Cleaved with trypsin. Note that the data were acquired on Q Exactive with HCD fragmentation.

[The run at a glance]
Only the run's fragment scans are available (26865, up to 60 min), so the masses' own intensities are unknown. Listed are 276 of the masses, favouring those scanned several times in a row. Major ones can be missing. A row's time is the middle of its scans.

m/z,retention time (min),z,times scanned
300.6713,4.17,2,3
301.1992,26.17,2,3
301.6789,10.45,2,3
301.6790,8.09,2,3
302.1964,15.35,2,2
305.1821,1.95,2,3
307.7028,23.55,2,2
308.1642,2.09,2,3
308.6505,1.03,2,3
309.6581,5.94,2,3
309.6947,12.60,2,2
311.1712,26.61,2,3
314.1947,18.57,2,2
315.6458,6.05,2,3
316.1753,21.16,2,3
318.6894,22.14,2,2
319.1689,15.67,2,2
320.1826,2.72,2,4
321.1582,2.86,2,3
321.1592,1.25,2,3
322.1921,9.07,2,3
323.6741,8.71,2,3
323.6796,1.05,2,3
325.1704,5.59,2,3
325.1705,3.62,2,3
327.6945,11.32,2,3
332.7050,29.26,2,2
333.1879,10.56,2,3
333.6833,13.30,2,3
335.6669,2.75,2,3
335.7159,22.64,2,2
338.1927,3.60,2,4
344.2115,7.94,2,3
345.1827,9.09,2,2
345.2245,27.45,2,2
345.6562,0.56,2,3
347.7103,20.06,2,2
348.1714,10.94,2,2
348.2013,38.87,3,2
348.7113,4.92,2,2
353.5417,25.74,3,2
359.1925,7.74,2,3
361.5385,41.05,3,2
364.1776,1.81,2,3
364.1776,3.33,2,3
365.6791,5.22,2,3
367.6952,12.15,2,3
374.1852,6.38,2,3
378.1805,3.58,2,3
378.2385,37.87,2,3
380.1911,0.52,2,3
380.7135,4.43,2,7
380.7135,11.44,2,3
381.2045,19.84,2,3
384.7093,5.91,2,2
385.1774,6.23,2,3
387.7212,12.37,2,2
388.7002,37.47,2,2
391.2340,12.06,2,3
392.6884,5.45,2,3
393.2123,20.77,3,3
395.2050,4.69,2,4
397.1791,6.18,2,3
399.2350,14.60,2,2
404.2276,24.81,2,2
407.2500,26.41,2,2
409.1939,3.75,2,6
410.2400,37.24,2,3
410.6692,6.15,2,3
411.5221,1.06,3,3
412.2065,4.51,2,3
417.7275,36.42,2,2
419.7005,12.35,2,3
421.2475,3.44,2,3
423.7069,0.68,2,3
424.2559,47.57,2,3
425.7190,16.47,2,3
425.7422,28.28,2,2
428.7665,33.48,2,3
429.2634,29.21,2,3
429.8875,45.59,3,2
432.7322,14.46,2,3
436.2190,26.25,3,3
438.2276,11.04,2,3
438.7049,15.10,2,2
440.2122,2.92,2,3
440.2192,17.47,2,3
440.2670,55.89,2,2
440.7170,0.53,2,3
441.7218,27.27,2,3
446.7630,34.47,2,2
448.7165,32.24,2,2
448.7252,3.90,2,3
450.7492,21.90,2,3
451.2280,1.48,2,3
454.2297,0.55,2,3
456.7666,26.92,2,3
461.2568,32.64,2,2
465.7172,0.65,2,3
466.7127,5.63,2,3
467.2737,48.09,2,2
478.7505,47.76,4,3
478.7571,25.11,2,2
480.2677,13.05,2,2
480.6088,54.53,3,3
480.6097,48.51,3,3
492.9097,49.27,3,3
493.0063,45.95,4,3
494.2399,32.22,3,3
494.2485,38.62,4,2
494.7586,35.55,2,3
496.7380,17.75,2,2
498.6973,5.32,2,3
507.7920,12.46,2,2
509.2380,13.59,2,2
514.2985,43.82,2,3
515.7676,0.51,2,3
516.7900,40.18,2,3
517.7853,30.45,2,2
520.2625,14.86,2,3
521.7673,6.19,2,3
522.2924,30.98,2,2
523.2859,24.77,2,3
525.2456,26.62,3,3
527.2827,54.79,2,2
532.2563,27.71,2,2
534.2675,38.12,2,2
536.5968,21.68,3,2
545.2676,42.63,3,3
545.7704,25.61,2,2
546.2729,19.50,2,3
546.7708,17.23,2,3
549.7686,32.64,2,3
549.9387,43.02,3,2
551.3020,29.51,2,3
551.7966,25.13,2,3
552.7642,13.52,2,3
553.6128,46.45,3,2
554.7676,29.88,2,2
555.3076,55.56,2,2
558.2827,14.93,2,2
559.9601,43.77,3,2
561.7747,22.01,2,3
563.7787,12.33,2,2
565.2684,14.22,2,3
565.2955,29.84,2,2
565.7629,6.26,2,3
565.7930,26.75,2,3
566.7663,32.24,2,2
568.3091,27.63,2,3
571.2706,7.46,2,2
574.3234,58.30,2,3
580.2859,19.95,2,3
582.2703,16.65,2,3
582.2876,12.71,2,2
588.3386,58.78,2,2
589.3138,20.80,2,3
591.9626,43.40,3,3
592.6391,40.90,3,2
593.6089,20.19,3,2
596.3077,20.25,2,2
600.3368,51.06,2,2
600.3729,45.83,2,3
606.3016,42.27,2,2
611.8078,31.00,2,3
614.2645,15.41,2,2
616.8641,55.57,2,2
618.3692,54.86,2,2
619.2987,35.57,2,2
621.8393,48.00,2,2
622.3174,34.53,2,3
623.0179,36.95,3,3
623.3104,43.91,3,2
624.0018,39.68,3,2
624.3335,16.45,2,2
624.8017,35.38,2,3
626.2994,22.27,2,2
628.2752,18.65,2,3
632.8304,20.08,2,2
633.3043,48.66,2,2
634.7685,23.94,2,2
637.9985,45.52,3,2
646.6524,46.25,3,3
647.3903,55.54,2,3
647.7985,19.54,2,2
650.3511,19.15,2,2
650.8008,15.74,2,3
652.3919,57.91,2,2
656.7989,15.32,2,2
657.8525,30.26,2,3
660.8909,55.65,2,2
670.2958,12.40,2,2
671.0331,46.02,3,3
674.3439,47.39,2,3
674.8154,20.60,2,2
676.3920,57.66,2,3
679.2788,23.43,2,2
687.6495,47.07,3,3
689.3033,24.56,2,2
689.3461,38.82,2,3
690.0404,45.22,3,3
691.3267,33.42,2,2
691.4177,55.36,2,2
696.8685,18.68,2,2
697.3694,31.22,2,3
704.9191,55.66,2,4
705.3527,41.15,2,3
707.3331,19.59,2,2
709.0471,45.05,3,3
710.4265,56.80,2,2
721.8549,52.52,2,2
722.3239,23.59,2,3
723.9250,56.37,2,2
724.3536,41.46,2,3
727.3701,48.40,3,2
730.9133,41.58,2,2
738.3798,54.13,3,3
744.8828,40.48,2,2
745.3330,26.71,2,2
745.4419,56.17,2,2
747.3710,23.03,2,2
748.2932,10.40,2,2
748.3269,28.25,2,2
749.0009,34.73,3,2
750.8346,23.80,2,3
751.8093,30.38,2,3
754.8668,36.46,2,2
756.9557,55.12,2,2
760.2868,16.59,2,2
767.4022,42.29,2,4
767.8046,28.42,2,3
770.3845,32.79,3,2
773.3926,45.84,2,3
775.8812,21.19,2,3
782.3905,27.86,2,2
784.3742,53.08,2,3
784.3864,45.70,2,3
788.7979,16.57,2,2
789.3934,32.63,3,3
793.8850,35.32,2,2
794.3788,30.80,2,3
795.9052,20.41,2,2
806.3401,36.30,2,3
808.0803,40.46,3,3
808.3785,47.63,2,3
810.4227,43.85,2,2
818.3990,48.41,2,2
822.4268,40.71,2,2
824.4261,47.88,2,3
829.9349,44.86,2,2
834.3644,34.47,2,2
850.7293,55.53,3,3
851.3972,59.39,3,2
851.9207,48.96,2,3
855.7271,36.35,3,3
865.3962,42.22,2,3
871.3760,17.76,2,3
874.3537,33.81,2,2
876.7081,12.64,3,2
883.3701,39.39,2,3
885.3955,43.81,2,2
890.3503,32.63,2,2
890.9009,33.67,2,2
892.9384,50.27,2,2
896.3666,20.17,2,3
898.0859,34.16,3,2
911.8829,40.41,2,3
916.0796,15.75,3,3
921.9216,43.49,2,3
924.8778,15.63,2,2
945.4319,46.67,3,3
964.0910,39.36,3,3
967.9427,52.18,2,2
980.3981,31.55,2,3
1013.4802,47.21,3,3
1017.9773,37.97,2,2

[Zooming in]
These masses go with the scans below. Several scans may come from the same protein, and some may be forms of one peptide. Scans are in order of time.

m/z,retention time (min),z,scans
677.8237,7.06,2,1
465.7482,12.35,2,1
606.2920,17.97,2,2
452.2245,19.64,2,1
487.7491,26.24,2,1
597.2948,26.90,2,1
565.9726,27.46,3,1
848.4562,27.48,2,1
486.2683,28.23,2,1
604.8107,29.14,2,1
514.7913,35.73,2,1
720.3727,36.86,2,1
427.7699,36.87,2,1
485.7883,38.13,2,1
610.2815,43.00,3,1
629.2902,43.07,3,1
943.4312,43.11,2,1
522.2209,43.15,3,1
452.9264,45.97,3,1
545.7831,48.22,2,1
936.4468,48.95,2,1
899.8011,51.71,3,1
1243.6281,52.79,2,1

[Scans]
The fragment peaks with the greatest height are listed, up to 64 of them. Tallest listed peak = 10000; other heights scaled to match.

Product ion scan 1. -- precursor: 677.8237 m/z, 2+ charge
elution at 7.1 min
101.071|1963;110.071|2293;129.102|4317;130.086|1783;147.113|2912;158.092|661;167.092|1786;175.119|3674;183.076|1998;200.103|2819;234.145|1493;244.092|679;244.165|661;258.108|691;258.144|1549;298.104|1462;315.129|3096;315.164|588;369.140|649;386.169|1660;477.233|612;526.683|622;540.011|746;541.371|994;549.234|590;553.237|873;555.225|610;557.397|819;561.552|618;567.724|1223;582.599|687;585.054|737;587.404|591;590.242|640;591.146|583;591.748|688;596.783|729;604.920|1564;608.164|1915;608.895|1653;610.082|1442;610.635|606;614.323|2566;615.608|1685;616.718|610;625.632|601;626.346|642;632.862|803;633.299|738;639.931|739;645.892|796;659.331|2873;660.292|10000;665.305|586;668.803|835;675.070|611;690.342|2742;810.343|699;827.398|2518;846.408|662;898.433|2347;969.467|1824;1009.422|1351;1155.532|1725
Sequence: AQDAAAHSEQAQK, 99%
Identified fragments: 101.071 [immonium Q], 110.071 [immonium H], 129.102 [y(1)-H2O], 130.086 [y(1)-NH3], 147.113 [y(1)], 183.076 [b(2)-NH3], 200.103 [b(2)], 258.108 [DAA internal], 258.144 [y(2)-NH3], 298.104 [b(3)-NH3], 315.129 [b(3)], 369.140 [b(4)-NH3], 386.169 [b(4)], 633.299 [y(12)-H2O 2+], 665.305 [b(7)], 668.803 [p-H2O 2+], 690.342 [y(6)], 827.398 [y(7)], 898.433 [y(8)], 969.467 [y(9)], 1009.422 [b(10)], 1155.532 [y(11)]

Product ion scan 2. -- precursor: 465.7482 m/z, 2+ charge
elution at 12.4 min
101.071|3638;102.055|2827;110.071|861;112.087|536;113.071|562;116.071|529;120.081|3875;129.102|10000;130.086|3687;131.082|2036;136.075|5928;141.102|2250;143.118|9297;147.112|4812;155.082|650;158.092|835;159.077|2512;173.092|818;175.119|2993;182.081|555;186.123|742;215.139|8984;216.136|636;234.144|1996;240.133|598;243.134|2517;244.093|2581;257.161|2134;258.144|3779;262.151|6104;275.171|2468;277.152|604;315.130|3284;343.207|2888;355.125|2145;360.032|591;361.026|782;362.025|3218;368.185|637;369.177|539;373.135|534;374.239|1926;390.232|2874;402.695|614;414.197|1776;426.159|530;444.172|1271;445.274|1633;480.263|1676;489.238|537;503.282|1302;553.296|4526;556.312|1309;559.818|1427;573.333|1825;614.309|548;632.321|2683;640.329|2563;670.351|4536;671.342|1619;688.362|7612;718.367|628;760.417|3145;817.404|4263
Sequence: LEDQAVQK, 98%
Identified fragments: 101.071 [immonium Q], 102.055 [immonium E], 129.102 [y(1)-H2O], 130.086 [y(1)-NH3], 147.112 [y(1)], 215.139 [a(2)], 243.134 [b(2)], 257.161 [y(2)-H2O], 258.144 [y(2)-NH3], 275.171 [y(2)], 315.130 [DQA internal], 355.125 [EDQ-H2O internal], 373.135 [EDQ internal], 374.239 [y(3)], 414.197 [DQAV internal], 444.172 [EDQA internal], 445.274 [y(4)], 556.312 [y(5)-NH3], 573.333 [y(5)], 670.351 [y(6)-H2O], 688.362 [y(6)], 817.404 [y(7)]

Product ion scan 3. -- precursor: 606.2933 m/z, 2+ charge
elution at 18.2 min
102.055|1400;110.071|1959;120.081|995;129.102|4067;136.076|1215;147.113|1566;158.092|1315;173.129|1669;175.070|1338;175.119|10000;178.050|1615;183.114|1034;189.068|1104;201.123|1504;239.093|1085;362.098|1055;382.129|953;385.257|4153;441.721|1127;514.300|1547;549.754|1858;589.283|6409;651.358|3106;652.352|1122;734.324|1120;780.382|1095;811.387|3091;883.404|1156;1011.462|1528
Sequence: LSEAC(+57.02)HEPLR, 99%
Identified fragments: 102.055 [immonium E], 110.071 [immonium H], 158.092 [y(1)-NH3], 173.129 [a(2)], 175.119 [y(1)], 183.114 [b(2)-H2O], 201.123 [b(2)], 385.257 [y(3)], 441.721 [y(7) 2+], 514.300 [y(4)], 549.754 [y(9) 2+], 651.358 [y(5)], 811.387 [y(6)], 1011.462 [y(8)]

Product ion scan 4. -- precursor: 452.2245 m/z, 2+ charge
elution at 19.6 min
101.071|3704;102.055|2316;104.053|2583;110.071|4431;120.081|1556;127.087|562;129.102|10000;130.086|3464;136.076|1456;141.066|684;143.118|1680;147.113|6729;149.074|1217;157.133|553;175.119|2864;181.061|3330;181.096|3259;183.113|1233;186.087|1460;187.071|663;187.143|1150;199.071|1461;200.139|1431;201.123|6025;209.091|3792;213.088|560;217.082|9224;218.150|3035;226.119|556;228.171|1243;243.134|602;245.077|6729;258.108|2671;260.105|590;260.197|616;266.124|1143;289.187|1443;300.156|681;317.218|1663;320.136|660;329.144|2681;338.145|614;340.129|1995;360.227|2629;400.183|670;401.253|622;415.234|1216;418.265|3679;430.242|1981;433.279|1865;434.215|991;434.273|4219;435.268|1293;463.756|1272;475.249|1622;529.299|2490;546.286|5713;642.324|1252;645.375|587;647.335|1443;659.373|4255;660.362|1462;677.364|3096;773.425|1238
Sequence: DELADAAAK, 99%
Identified fragments: 102.055 [immonium E], 129.102 [y(1)-H2O], 130.086 [y(1)-NH3], 147.113 [y(1)], 200.139 [y(2)-H2O], 201.123 [y(2)-NH3], 217.082 [a(2)], 218.150 [y(2)], 245.077 [b(2)], 258.108 [ADA internal], 289.187 [y(3)], 300.156 [LAD internal], 329.144 [ADAA internal], 360.227 [y(4)], 475.249 [y(5)], 546.286 [y(6)], 659.373 [y(7)]

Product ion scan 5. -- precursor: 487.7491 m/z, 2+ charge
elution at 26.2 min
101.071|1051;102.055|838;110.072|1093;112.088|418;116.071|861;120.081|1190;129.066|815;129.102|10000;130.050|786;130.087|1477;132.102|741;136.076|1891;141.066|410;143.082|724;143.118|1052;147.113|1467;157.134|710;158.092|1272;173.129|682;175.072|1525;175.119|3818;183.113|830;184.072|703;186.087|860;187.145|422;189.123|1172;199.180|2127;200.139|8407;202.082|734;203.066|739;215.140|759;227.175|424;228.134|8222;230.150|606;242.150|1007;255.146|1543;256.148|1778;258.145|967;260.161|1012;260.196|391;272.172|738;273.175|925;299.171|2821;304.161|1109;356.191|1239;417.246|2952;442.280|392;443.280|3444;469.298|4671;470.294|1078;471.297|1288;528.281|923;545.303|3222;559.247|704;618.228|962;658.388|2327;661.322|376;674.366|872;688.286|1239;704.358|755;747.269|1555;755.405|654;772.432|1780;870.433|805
Sequence: DSNLQLER, 95%
Identified fragments: 101.071 [immonium Q], 102.055 [immonium E], 112.088 [immonium R-NH3], 158.092 [y(1)-NH3], 175.072 [a(2)], 175.119 [y(1)], 203.066 [b(2)], 304.161 [y(2)], 417.246 [y(3)], 528.281 [y(4)-NH3], 545.303 [y(4)], 658.388 [y(5)], 755.405 [y(6)-NH3], 772.432 [y(6)]

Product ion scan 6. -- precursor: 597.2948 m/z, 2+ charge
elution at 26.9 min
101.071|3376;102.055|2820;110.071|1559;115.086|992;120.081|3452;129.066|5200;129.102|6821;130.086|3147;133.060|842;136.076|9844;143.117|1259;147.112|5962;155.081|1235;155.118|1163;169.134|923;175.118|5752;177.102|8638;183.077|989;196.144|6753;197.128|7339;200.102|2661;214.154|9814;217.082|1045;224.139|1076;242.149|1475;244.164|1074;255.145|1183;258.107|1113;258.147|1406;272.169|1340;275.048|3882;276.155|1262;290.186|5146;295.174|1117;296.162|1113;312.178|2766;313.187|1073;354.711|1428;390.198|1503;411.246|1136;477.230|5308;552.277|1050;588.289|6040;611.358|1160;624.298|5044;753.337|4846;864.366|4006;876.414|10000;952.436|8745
Sequence: QIAQEFSNEK, 99%
Identified fragments: 101.071 [a(1)], 102.055 [immonium E], 120.081 [immonium F], 129.102 [y(1)-H2O], 130.086 [y(1)-NH3], 147.112 [y(1)], 200.102 [AQ internal], 214.154 [a(2)], 224.139 [b(2)-H2O], 242.149 [b(2)], 258.107 [QE internal], 258.147 [y(2)-H2O], 276.155 [y(2)], 295.174 [b(3)-H2O], 296.162 [b(3)-NH3], 313.187 [b(3)], 390.198 [y(3)], 477.230 [y(4)], 552.277 [b(5)-H2O], 588.289 [p-H2O 2+], 624.298 [y(5)], 753.337 [y(6)], 864.366 [y(7)-NH3], 952.436 [y(8)]

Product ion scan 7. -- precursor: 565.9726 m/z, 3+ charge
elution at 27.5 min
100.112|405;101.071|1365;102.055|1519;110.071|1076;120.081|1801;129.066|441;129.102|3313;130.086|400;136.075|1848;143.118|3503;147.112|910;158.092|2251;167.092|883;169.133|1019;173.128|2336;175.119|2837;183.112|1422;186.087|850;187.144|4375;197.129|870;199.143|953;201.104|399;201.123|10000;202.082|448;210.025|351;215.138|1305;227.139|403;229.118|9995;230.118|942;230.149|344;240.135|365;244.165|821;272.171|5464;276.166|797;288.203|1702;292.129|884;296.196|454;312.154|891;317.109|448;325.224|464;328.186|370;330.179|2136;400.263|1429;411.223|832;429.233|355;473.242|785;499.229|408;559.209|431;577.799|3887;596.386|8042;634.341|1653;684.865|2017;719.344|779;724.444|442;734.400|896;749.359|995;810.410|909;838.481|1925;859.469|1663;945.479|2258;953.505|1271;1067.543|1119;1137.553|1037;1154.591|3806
Sequence: VEVTISNDNQPVKPR, 99%
Identified fragments: 101.071 [immonium Q], 102.055 [immonium E], 158.092 [y(1)-NH3], 169.133 [PV-CO internal], 175.119 [y(1)], 187.144 [TI-CO internal], 197.129 [PV internal], 201.123 [a(2)], 202.082 [SN internal], 215.138 [TI internal], 229.118 [b(2)], 272.171 [y(2)], 317.109 [SND internal], 325.224 [PVK internal], 328.186 [b(3)], 400.263 [y(3)], 411.223 [b(4)-H2O], 429.233 [b(4)], 577.799 [y(10) 2+], 596.386 [y(5)], 634.341 [y(11) 2+], 684.865 [y(12) 2+], 724.444 [y(6)], 734.400 [y(13) 2+], 838.481 [y(7)], 953.505 [y(8)], 1137.553 [y(10)-NH3], 1154.591 [y(10)]

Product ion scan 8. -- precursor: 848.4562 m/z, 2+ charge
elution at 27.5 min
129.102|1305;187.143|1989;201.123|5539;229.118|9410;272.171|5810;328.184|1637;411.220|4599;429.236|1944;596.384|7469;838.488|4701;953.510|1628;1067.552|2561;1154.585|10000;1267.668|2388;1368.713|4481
Same neutral mass as scan 7, at another charge and at about the same time. The peaks in common include scan 7's b(2), b(3), b(4), y(2), y(5), y(7), y(8) and y(10).
Sequence: VEVTISNDNQPVKPR, 99%
Identified fragments: 201.123 [a(2)], 229.118 [b(2)], 272.171 [y(2)], 328.184 [b(3)], 411.220 [b(4)-H2O], 429.236 [b(4)], 596.384 [y(5)], 838.488 [y(7)], 953.510 [y(8)], 1067.552 [y(9)], 1154.585 [y(10)], 1267.668 [y(11)], 1368.713 [y(12)]

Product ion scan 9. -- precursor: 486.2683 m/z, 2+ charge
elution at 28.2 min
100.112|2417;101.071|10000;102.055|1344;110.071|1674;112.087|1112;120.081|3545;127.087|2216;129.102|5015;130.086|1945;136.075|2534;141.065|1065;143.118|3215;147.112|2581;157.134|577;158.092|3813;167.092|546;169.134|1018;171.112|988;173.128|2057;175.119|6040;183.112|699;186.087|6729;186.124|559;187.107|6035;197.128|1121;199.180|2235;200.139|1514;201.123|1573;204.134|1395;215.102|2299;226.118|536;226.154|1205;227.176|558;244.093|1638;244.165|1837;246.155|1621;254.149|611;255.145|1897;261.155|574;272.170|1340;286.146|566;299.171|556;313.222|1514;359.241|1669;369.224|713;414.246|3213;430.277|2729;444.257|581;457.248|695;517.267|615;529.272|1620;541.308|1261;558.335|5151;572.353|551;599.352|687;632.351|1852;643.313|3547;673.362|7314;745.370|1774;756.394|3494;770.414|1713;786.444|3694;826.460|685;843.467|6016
Sequence: (+57.02)-AGLDQAIAR, 85% / anything else, 15%
Identified fragments: 101.071 [a(1)], 112.087 [immonium R-NH3], 158.092 [a(2)], 175.119 [y(1)], 186.087 [b(2)], 246.155 [y(2)], 299.171 [b(3)], 359.241 [y(3)], 430.277 [y(4)], 541.308 [y(5)-NH3], 558.335 [y(5)], 673.362 [y(6)], 786.444 [y(7)], 843.467 [y(8)]

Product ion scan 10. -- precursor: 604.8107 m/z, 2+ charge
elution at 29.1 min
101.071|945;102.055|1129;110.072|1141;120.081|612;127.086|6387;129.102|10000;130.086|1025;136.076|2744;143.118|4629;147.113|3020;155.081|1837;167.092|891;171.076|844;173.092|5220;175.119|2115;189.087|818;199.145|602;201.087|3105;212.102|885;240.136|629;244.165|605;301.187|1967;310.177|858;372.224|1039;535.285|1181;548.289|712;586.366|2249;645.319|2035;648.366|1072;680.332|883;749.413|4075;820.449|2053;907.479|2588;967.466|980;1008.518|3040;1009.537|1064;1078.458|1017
Sequence: AETSATLYAGPK, 99%
Identified fragments: 102.055 [immonium E], 127.086 [GP-CO internal], 129.102 [y(1)-H2O], 130.086 [y(1)-NH3], 136.076 [immonium Y], 147.113 [y(1)], 155.081 [GP internal], 171.076 [TS-H2O internal], 173.092 [a(2)], 189.087 [TS internal], 201.087 [b(2)], 244.165 [y(2)], 301.187 [y(3)], 372.224 [y(4)], 535.285 [y(5)], 648.366 [y(6)], 749.413 [y(7)], 820.449 [y(8)], 907.479 [y(9)], 1008.518 [y(10)]

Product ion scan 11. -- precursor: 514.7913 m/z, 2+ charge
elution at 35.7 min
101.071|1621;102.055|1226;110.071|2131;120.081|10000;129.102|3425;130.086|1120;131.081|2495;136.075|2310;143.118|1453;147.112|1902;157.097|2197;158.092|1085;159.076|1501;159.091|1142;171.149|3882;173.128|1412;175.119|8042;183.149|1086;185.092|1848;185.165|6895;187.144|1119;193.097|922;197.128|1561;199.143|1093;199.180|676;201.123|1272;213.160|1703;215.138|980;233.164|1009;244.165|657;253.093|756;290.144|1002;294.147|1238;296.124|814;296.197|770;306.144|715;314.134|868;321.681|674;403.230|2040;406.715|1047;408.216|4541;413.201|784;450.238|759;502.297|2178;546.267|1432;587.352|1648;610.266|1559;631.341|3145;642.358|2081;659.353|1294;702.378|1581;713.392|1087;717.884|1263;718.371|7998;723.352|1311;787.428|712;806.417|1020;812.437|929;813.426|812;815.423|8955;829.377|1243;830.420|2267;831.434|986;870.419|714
Sequence: VIPSEVIDR picked at isotope +1, 90%
Identified fragments: 102.055 [immonium E], 158.092 [y(1)-NH3], 175.119 [y(1)], 185.165 [a(2)], 213.160 [b(2)], 290.144 [y(2)], 296.124 [PSE-H2O internal], 314.134 [PSE internal], 403.230 [y(3)], 408.216 [y(7) 2+], 413.201 [PSEV internal], 502.297 [y(4)], 631.341 [y(5)], 718.371 [y(6)], 815.423 [y(7)]

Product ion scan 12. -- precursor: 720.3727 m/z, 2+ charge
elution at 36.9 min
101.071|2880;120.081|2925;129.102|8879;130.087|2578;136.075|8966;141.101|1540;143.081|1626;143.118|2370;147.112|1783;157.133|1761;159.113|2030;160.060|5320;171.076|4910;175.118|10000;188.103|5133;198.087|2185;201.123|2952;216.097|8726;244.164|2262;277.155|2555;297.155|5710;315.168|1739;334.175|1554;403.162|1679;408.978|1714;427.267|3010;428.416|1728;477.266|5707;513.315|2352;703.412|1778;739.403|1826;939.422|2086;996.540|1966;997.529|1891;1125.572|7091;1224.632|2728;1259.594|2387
Sequence: NTVESGLYVTAGTK, 90%
Identified fragments: 129.102 [y(1)-H2O], 130.087 [y(1)-NH3], 136.075 [immonium Y], 147.112 [y(1)], 188.103 [a(2)], 198.087 [b(2)-H2O], 201.123 [TV internal], 216.097 [b(2)], 277.155 [LY internal], 297.155 [b(3)-H2O], 315.168 [b(3)], 334.175 [GLY internal], 477.266 [y(5)], 739.403 [y(7)], 996.540 [y(10)], 1125.572 [y(11)], 1224.632 [y(12)]

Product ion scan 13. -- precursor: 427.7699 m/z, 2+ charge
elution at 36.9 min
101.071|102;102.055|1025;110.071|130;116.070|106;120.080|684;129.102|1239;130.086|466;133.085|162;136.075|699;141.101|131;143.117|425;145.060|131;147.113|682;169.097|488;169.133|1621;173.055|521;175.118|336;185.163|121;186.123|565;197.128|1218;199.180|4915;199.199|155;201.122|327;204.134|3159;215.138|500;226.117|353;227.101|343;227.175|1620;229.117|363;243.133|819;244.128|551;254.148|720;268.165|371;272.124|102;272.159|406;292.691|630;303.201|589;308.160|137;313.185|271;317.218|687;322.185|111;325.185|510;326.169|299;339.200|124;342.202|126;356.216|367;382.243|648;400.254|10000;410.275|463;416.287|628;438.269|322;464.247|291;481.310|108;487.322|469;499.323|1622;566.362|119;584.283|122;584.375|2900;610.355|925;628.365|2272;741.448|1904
Sequence: ILEVPVGK, 99%
Identified fragments: 102.055 [immonium E], 129.102 [y(1)-H2O], 130.086 [y(1)-NH3], 147.113 [y(1)], 169.133 [VP-CO internal], 186.123 [y(2)-H2O], 197.128 [VP internal], 199.180 [a(2)], 201.122 [EV-CO internal], 204.134 [y(2)], 215.138 [LE-CO internal], 227.175 [b(2)], 229.117 [EV internal], 243.133 [LE internal], 254.148 [PVG internal], 303.201 [y(3)], 308.160 [EVP-H2O internal], 326.169 [EVP internal], 342.202 [LEV internal], 356.216 [b(3)], 382.243 [y(4)-H2O], 400.254 [y(4)], 499.323 [y(5)], 610.355 [y(6)-H2O], 628.365 [y(6)], 741.448 [y(7)]

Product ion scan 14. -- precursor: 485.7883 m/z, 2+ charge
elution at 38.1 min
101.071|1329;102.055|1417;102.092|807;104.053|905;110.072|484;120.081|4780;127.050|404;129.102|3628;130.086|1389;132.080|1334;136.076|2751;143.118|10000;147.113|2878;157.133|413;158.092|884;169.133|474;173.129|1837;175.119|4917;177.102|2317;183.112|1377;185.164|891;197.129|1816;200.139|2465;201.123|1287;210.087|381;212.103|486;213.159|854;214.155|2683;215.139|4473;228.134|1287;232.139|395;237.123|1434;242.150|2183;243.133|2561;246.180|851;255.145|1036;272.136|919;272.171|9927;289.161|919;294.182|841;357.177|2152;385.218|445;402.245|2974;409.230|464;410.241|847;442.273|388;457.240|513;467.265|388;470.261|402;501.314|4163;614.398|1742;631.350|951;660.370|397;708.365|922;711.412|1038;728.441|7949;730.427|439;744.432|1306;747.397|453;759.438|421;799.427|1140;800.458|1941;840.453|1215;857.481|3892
Sequence: IENLVLNR, 99%
Identified fragments: 102.055 [immonium E], 158.092 [y(1)-NH3], 175.119 [y(1)], 215.139 [a(2)], 243.133 [b(2)], 272.136 [y(2)-NH3], 289.161 [y(2)], 357.177 [b(3)], 385.218 [y(3)-NH3], 402.245 [y(3)], 470.261 [b(4)], 501.314 [y(4)], 614.398 [y(5)], 711.412 [y(6)-NH3], 728.441 [y(6)], 840.453 [y(7)-NH3], 857.481 [y(7)]

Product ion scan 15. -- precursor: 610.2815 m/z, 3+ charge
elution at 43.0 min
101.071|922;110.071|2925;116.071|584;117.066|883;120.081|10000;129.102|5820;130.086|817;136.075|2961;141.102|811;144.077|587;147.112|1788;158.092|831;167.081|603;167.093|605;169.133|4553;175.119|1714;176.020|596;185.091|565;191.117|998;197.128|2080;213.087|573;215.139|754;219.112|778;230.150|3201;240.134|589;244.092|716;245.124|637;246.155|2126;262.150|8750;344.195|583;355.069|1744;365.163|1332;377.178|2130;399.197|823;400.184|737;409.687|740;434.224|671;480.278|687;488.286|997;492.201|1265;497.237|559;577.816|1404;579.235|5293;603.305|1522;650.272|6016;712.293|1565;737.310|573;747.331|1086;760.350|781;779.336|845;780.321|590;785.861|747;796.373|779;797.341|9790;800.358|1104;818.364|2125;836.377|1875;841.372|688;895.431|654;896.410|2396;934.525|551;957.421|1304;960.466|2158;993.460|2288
Sequence: VGDQYTTAPVFASDDSR, 99%
Identified fragments: 101.071 [immonium Q], 120.081 [immonium F], 129.102 [a(2)], 136.075 [immonium Y], 158.092 [y(1)-NH3], 169.133 [PV-CO internal], 175.119 [y(1)], 191.117 [FA-CO internal], 197.128 [PV internal], 219.112 [FA internal], 244.092 [DQ internal], 245.124 [y(2)-NH3], 262.150 [y(2)], 344.195 [PVF internal], 377.178 [y(3)], 400.184 [b(4)], 492.201 [y(4)], 497.237 [y(9) 2+], 579.235 [y(5)], 650.272 [y(6)], 747.331 [b(7)-H2O], 779.336 [y(7)-H2O], 780.321 [y(7)-NH3], 797.341 [y(7)], 818.364 [b(8)-H2O], 836.377 [b(8)], 896.410 [y(8)], 993.460 [y(9)]

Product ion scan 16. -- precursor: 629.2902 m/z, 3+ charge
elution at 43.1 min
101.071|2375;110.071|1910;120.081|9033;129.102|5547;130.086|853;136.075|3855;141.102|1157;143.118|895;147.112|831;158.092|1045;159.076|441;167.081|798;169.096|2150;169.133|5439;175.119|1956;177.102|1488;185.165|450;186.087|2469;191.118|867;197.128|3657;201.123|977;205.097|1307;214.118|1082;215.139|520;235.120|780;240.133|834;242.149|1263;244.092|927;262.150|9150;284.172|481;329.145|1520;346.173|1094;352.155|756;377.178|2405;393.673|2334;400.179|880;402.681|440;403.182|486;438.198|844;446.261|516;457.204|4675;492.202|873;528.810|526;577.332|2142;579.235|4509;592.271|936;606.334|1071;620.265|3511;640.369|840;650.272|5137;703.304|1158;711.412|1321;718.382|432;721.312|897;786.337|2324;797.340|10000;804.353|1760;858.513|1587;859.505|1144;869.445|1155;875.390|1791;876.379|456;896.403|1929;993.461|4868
Against scan 15, the neutral mass is about 57.03 Da heavier. Shared peaks include that scan's y(2), y(3), y(4), y(5), y(6), y(7), y(8) and y(9). Moved by the same mass: that scan's b(4) to 457.204.
Sequence: (+57.02)-VGDQYTTAPVFASDDSR, 75% / anything else, 25%
Identified fragments: 101.071 [immonium Q], 120.081 [immonium F], 129.102 [a(1)], 136.075 [immonium Y], 141.102 [AP-CO internal], 158.092 [y(1)-NH3], 159.076 [AS internal], 169.096 [AP internal], 169.133 [PV-CO internal], 175.119 [y(1)], 197.128 [PV internal], 214.118 [b(2)], 244.092 [DQ internal], 262.150 [y(2)], 329.145 [b(3)], 377.178 [y(3)], 457.204 [b(4)], 492.202 [y(4)], 579.235 [y(5)], 592.271 [a(5)], 620.265 [b(5)], 650.272 [y(6)], 703.304 [b(6)-H2O], 721.312 [b(6)], 797.340 [y(7)], 804.353 [b(7)-H2O], 875.390 [b(8)-H2O], 876.379 [b(8)-NH3], 896.403 [y(8)], 993.461 [y(9)]

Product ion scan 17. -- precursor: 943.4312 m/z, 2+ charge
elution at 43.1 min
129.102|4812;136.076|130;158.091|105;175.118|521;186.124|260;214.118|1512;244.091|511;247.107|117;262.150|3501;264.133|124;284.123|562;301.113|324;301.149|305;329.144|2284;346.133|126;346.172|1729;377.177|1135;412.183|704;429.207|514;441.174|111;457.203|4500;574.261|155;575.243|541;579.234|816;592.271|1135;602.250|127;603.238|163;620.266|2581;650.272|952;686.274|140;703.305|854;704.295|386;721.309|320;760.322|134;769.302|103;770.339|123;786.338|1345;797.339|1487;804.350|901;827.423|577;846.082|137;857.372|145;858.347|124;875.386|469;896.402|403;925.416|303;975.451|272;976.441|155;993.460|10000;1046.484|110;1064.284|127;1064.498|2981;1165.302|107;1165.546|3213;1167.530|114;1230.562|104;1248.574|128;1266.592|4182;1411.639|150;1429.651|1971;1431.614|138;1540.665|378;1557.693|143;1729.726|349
Compared with scan 15, this peptide measures about 57.03 Da heavier. Shared peaks include that scan's y(1), y(2), y(3), y(5), y(6), y(7), y(8) and y(9). Shifted by that mass: scan 15's b(4) to 457.203.
Sequence: (+57.02)-VGDQYTTAPVFASDDSR, 70% / anything else, 30%
Identified fragments: 129.102 [a(1)], 136.076 [immonium Y], 158.091 [y(1)-NH3], 175.118 [y(1)], 186.124 [a(2)], 214.118 [b(2)], 244.091 [DQ internal], 262.150 [y(2)], 301.113 [GDQ internal], 301.149 [a(3)], 329.144 [b(3)], 377.177 [y(3)], 429.207 [a(4)], 457.203 [b(4)], 579.234 [y(5)], 592.271 [a(5)], 602.250 [b(5)-H2O], 603.238 [b(5)-NH3], 620.266 [b(5)], 650.272 [y(6)], 703.305 [b(6)-H2O], 721.309 [b(6)], 797.339 [y(7)], 804.350 [b(7)-H2O], 875.386 [b(8)-H2O], 896.402 [y(8)], 975.451 [y(9)-H2O], 976.441 [y(9)-NH3], 993.460 [y(9)], 1046.484 [y(10)-H2O], 1064.498 [y(10)], 1165.546 [y(11)], 1248.574 [y(12)-H2O], 1266.592 [y(12)], 1411.639 [y(13)-H2O], 1429.651 [y(13)]

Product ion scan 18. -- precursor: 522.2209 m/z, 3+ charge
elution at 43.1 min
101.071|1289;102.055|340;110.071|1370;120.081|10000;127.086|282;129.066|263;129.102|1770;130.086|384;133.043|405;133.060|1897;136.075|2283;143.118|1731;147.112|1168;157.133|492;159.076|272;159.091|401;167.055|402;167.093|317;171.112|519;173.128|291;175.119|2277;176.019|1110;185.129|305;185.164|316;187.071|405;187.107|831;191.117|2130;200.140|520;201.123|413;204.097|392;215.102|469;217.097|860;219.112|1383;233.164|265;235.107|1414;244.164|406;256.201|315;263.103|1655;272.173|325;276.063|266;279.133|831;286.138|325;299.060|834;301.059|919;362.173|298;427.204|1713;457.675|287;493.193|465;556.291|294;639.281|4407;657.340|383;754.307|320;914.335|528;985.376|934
Sequence: FDVAFAC(+57.02)DPDHDR, 99%
Identified fragments: 110.071 [immonium H], 120.081 [immonium F], 133.043 [immonium C(cam)], 143.118 [VA-CO internal], 171.112 [VA internal], 175.119 [y(1)], 187.107 [DV-CO internal], 191.117 [AF-CO internal], 215.102 [DV internal], 219.112 [AF internal], 235.107 [a(2)], 263.103 [b(2)], 276.063 [C(+57.02)D internal], 286.138 [DVA internal], 362.173 [b(3)], 427.204 [y(3)], 457.675 [y(7) 2+], 493.193 [y(8) 2+], 639.281 [y(5)], 754.307 [y(6)], 914.335 [y(7)], 985.376 [y(8)]

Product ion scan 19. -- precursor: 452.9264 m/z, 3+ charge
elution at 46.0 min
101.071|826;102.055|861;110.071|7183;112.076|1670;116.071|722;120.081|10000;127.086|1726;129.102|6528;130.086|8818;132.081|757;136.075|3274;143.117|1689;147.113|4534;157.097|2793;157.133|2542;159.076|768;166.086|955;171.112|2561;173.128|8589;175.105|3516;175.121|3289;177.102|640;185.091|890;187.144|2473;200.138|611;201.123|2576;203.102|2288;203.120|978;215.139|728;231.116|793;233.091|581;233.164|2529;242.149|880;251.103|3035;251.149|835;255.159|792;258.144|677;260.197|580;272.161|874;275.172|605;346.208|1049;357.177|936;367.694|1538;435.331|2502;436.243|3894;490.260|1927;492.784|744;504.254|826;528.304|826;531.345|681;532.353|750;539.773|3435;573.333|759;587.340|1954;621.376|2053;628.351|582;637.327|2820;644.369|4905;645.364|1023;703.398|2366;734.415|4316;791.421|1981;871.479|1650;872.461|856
Sequence: TTVALHFLQAGAK, 99%
Identified fragments: 101.071 [immonium Q], 110.071 [immonium H], 120.081 [immonium F], 129.102 [y(1)-H2O], 130.086 [y(1)-NH3], 147.113 [y(1)], 175.105 [a(2)], 185.091 [b(2)-H2O], 200.138 [y(2)-H2O], 201.123 [y(2)-NH3], 203.102 [b(2)], 258.144 [y(3)-NH3], 272.161 [TVA internal], 275.172 [y(3)], 346.208 [y(4)], 436.243 [y(8) 2+], 492.784 [y(9) 2+], 528.304 [y(10) 2+], 734.415 [y(7)], 871.479 [y(8)]

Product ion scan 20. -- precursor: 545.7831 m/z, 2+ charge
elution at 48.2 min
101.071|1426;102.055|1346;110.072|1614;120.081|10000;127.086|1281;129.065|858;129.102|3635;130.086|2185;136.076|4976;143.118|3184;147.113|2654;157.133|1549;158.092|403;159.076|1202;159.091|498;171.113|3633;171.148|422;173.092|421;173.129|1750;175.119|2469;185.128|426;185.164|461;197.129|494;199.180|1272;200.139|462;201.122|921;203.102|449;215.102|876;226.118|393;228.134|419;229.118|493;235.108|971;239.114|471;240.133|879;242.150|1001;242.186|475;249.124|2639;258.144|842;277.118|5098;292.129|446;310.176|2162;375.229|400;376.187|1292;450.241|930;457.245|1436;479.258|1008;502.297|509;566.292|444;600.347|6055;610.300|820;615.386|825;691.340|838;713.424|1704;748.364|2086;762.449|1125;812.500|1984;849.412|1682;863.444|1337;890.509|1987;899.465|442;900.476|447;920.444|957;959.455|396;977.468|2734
Sequence: LGATGSFFYK, 99%
Identified fragments: 101.071 [GA-CO internal], 120.081 [immonium F], 129.065 [GA internal], 129.102 [y(1)-H2O], 130.086 [y(1)-NH3], 136.076 [immonium Y], 143.118 [a(2)], 147.113 [y(1)], 159.076 [TG internal], 171.113 [b(2)], 173.092 [AT internal], 235.108 [SF internal], 242.150 [b(3)], 292.129 [GSF internal], 310.176 [y(2)], 457.245 [y(3)], 691.340 [y(5)], 748.364 [y(6)], 849.412 [y(7)], 920.444 [y(8)], 959.455 [y(9)-H2O], 977.468 [y(9)]

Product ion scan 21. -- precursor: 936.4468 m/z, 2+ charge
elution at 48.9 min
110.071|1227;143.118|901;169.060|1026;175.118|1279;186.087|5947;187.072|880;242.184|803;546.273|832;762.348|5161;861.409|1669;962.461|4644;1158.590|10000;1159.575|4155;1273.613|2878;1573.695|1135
Sequence: GQIGENDPVTVSENAWR, 99%
Identified fragments: 169.060 [b(2)-NH3], 175.118 [y(1)], 186.087 [b(2)], 187.072 [GE internal], 546.273 [y(4)], 762.348 [y(6)], 861.409 [y(7)], 962.461 [y(8)], 1158.590 [y(10)], 1273.613 [y(11)], 1573.695 [y(14)]

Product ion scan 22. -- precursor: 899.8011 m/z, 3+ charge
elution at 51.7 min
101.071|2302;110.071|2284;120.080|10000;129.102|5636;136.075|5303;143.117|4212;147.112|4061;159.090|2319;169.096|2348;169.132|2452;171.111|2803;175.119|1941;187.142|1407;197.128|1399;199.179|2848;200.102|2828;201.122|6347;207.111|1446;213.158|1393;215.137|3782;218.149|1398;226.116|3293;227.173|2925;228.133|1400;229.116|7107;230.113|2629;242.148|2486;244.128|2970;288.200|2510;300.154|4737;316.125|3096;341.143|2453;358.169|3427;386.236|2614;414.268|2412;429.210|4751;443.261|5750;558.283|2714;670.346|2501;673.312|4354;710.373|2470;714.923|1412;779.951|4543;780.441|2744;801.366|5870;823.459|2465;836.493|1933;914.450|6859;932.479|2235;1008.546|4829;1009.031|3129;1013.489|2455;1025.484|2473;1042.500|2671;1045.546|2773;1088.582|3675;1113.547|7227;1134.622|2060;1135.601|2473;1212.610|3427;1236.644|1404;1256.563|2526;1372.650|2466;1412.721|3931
Sequence: DLAESFGLDKPAGALVAQIQDDGPAAK, 90%
Identified fragments: 101.071 [immonium Q], 120.080 [immonium F], 129.102 [y(1)-H2O], 147.112 [y(1)], 200.102 [AGA internal], 201.122 [a(2)], 218.149 [y(2)], 226.116 [PAG internal], 229.116 [b(2)], 242.148 [GAL internal], 300.154 [b(3)], 341.143 [DGPA internal], 386.236 [y(4)], 443.261 [y(5)], 558.283 [y(6)], 673.312 [y(7)], 801.366 [y(8)], 914.450 [y(9)], 1009.031 [y(21)-H2O 2+], 1025.484 [y(10)-NH3], 1042.500 [y(10)], 1113.547 [y(11)], 1212.610 [y(12)], 1372.650 [b(14)]

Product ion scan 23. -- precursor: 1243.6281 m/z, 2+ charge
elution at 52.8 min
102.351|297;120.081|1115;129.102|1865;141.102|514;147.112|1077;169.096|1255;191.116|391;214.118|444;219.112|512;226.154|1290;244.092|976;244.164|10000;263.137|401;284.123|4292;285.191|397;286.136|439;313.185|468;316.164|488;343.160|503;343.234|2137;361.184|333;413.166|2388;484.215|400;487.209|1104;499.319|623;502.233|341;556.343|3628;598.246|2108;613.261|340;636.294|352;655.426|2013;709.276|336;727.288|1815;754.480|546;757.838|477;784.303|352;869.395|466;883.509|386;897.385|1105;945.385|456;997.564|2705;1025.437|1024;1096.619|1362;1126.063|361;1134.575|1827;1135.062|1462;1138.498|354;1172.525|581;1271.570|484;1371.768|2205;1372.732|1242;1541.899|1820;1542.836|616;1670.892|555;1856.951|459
Sequence: FAPADEGQEGLQFVNEVVGGVVPK, 99%
Identified fragments: 120.081 [immonium F], 129.102 [y(1)-H2O], 141.102 [AP-CO internal], 147.112 [y(1)], 169.096 [AP internal], 191.116 [a(2)], 214.118 [VN internal], 219.112 [b(2)], 226.154 [y(2)-H2O], 244.092 [NE internal], 244.164 [y(2)], 284.123 [PAD internal], 313.185 [VVGG internal], 316.164 [b(3)], 343.160 [VNE internal], 343.234 [y(3)], 361.184 [FVN internal], 413.166 [PADE internal], 484.215 [b(5)-H2O], 499.319 [y(5)], 502.233 [b(5)], 556.343 [y(6)], 598.246 [PADEGQ internal], 613.261 [b(6)-H2O], 655.426 [y(7)], 754.480 [y(8)], 883.509 [y(9)], 945.385 [b(9)], 997.564 [y(10)], 1096.619 [y(11)], 1126.063 [y(22)-NH3 2+], 1134.575 [y(22) 2+], 1371.768 [y(13)], 1541.899 [y(15)], 1670.892 [y(16)]

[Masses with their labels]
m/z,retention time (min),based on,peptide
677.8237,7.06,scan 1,AQDAAAHSEQAQK
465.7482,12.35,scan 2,LEDQAVQK
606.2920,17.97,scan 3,LSEAC(+57.02)HEPLR
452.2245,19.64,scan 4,DELADAAAK
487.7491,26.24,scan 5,DSNLQLER
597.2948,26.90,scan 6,QIAQEFSNEK
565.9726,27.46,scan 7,VEVTISNDNQPVKPR
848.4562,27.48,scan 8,VEVTISNDNQPVKPR
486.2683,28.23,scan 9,(+57.02)-AGLDQAIAR
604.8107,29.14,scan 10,AETSATLYAGPK
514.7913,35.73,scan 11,VIPSEVIDR picked at isotope +1
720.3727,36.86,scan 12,NTVESGLYVTAGTK
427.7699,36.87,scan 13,ILEVPVGK
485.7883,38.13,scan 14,IENLVLNR
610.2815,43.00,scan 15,VGDQYTTAPVFASDDSR
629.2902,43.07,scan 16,(+57.02)-VGDQYTTAPVFASDDSR (uncertain)
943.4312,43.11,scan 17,(+57.02)-VGDQYTTAPVFASDDSR (uncertain)
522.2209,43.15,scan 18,FDVAFAC(+57.02)DPDHDR
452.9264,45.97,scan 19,TTVALHFLQAGAK
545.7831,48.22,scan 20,LGATGSFFYK
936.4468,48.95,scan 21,GQIGENDPVTVSENAWR
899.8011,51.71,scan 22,DLAESFGLDKPAGALVAQIQDDGPAAK
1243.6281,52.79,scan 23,FAPADEGQEGLQFVNEVVGGVVPK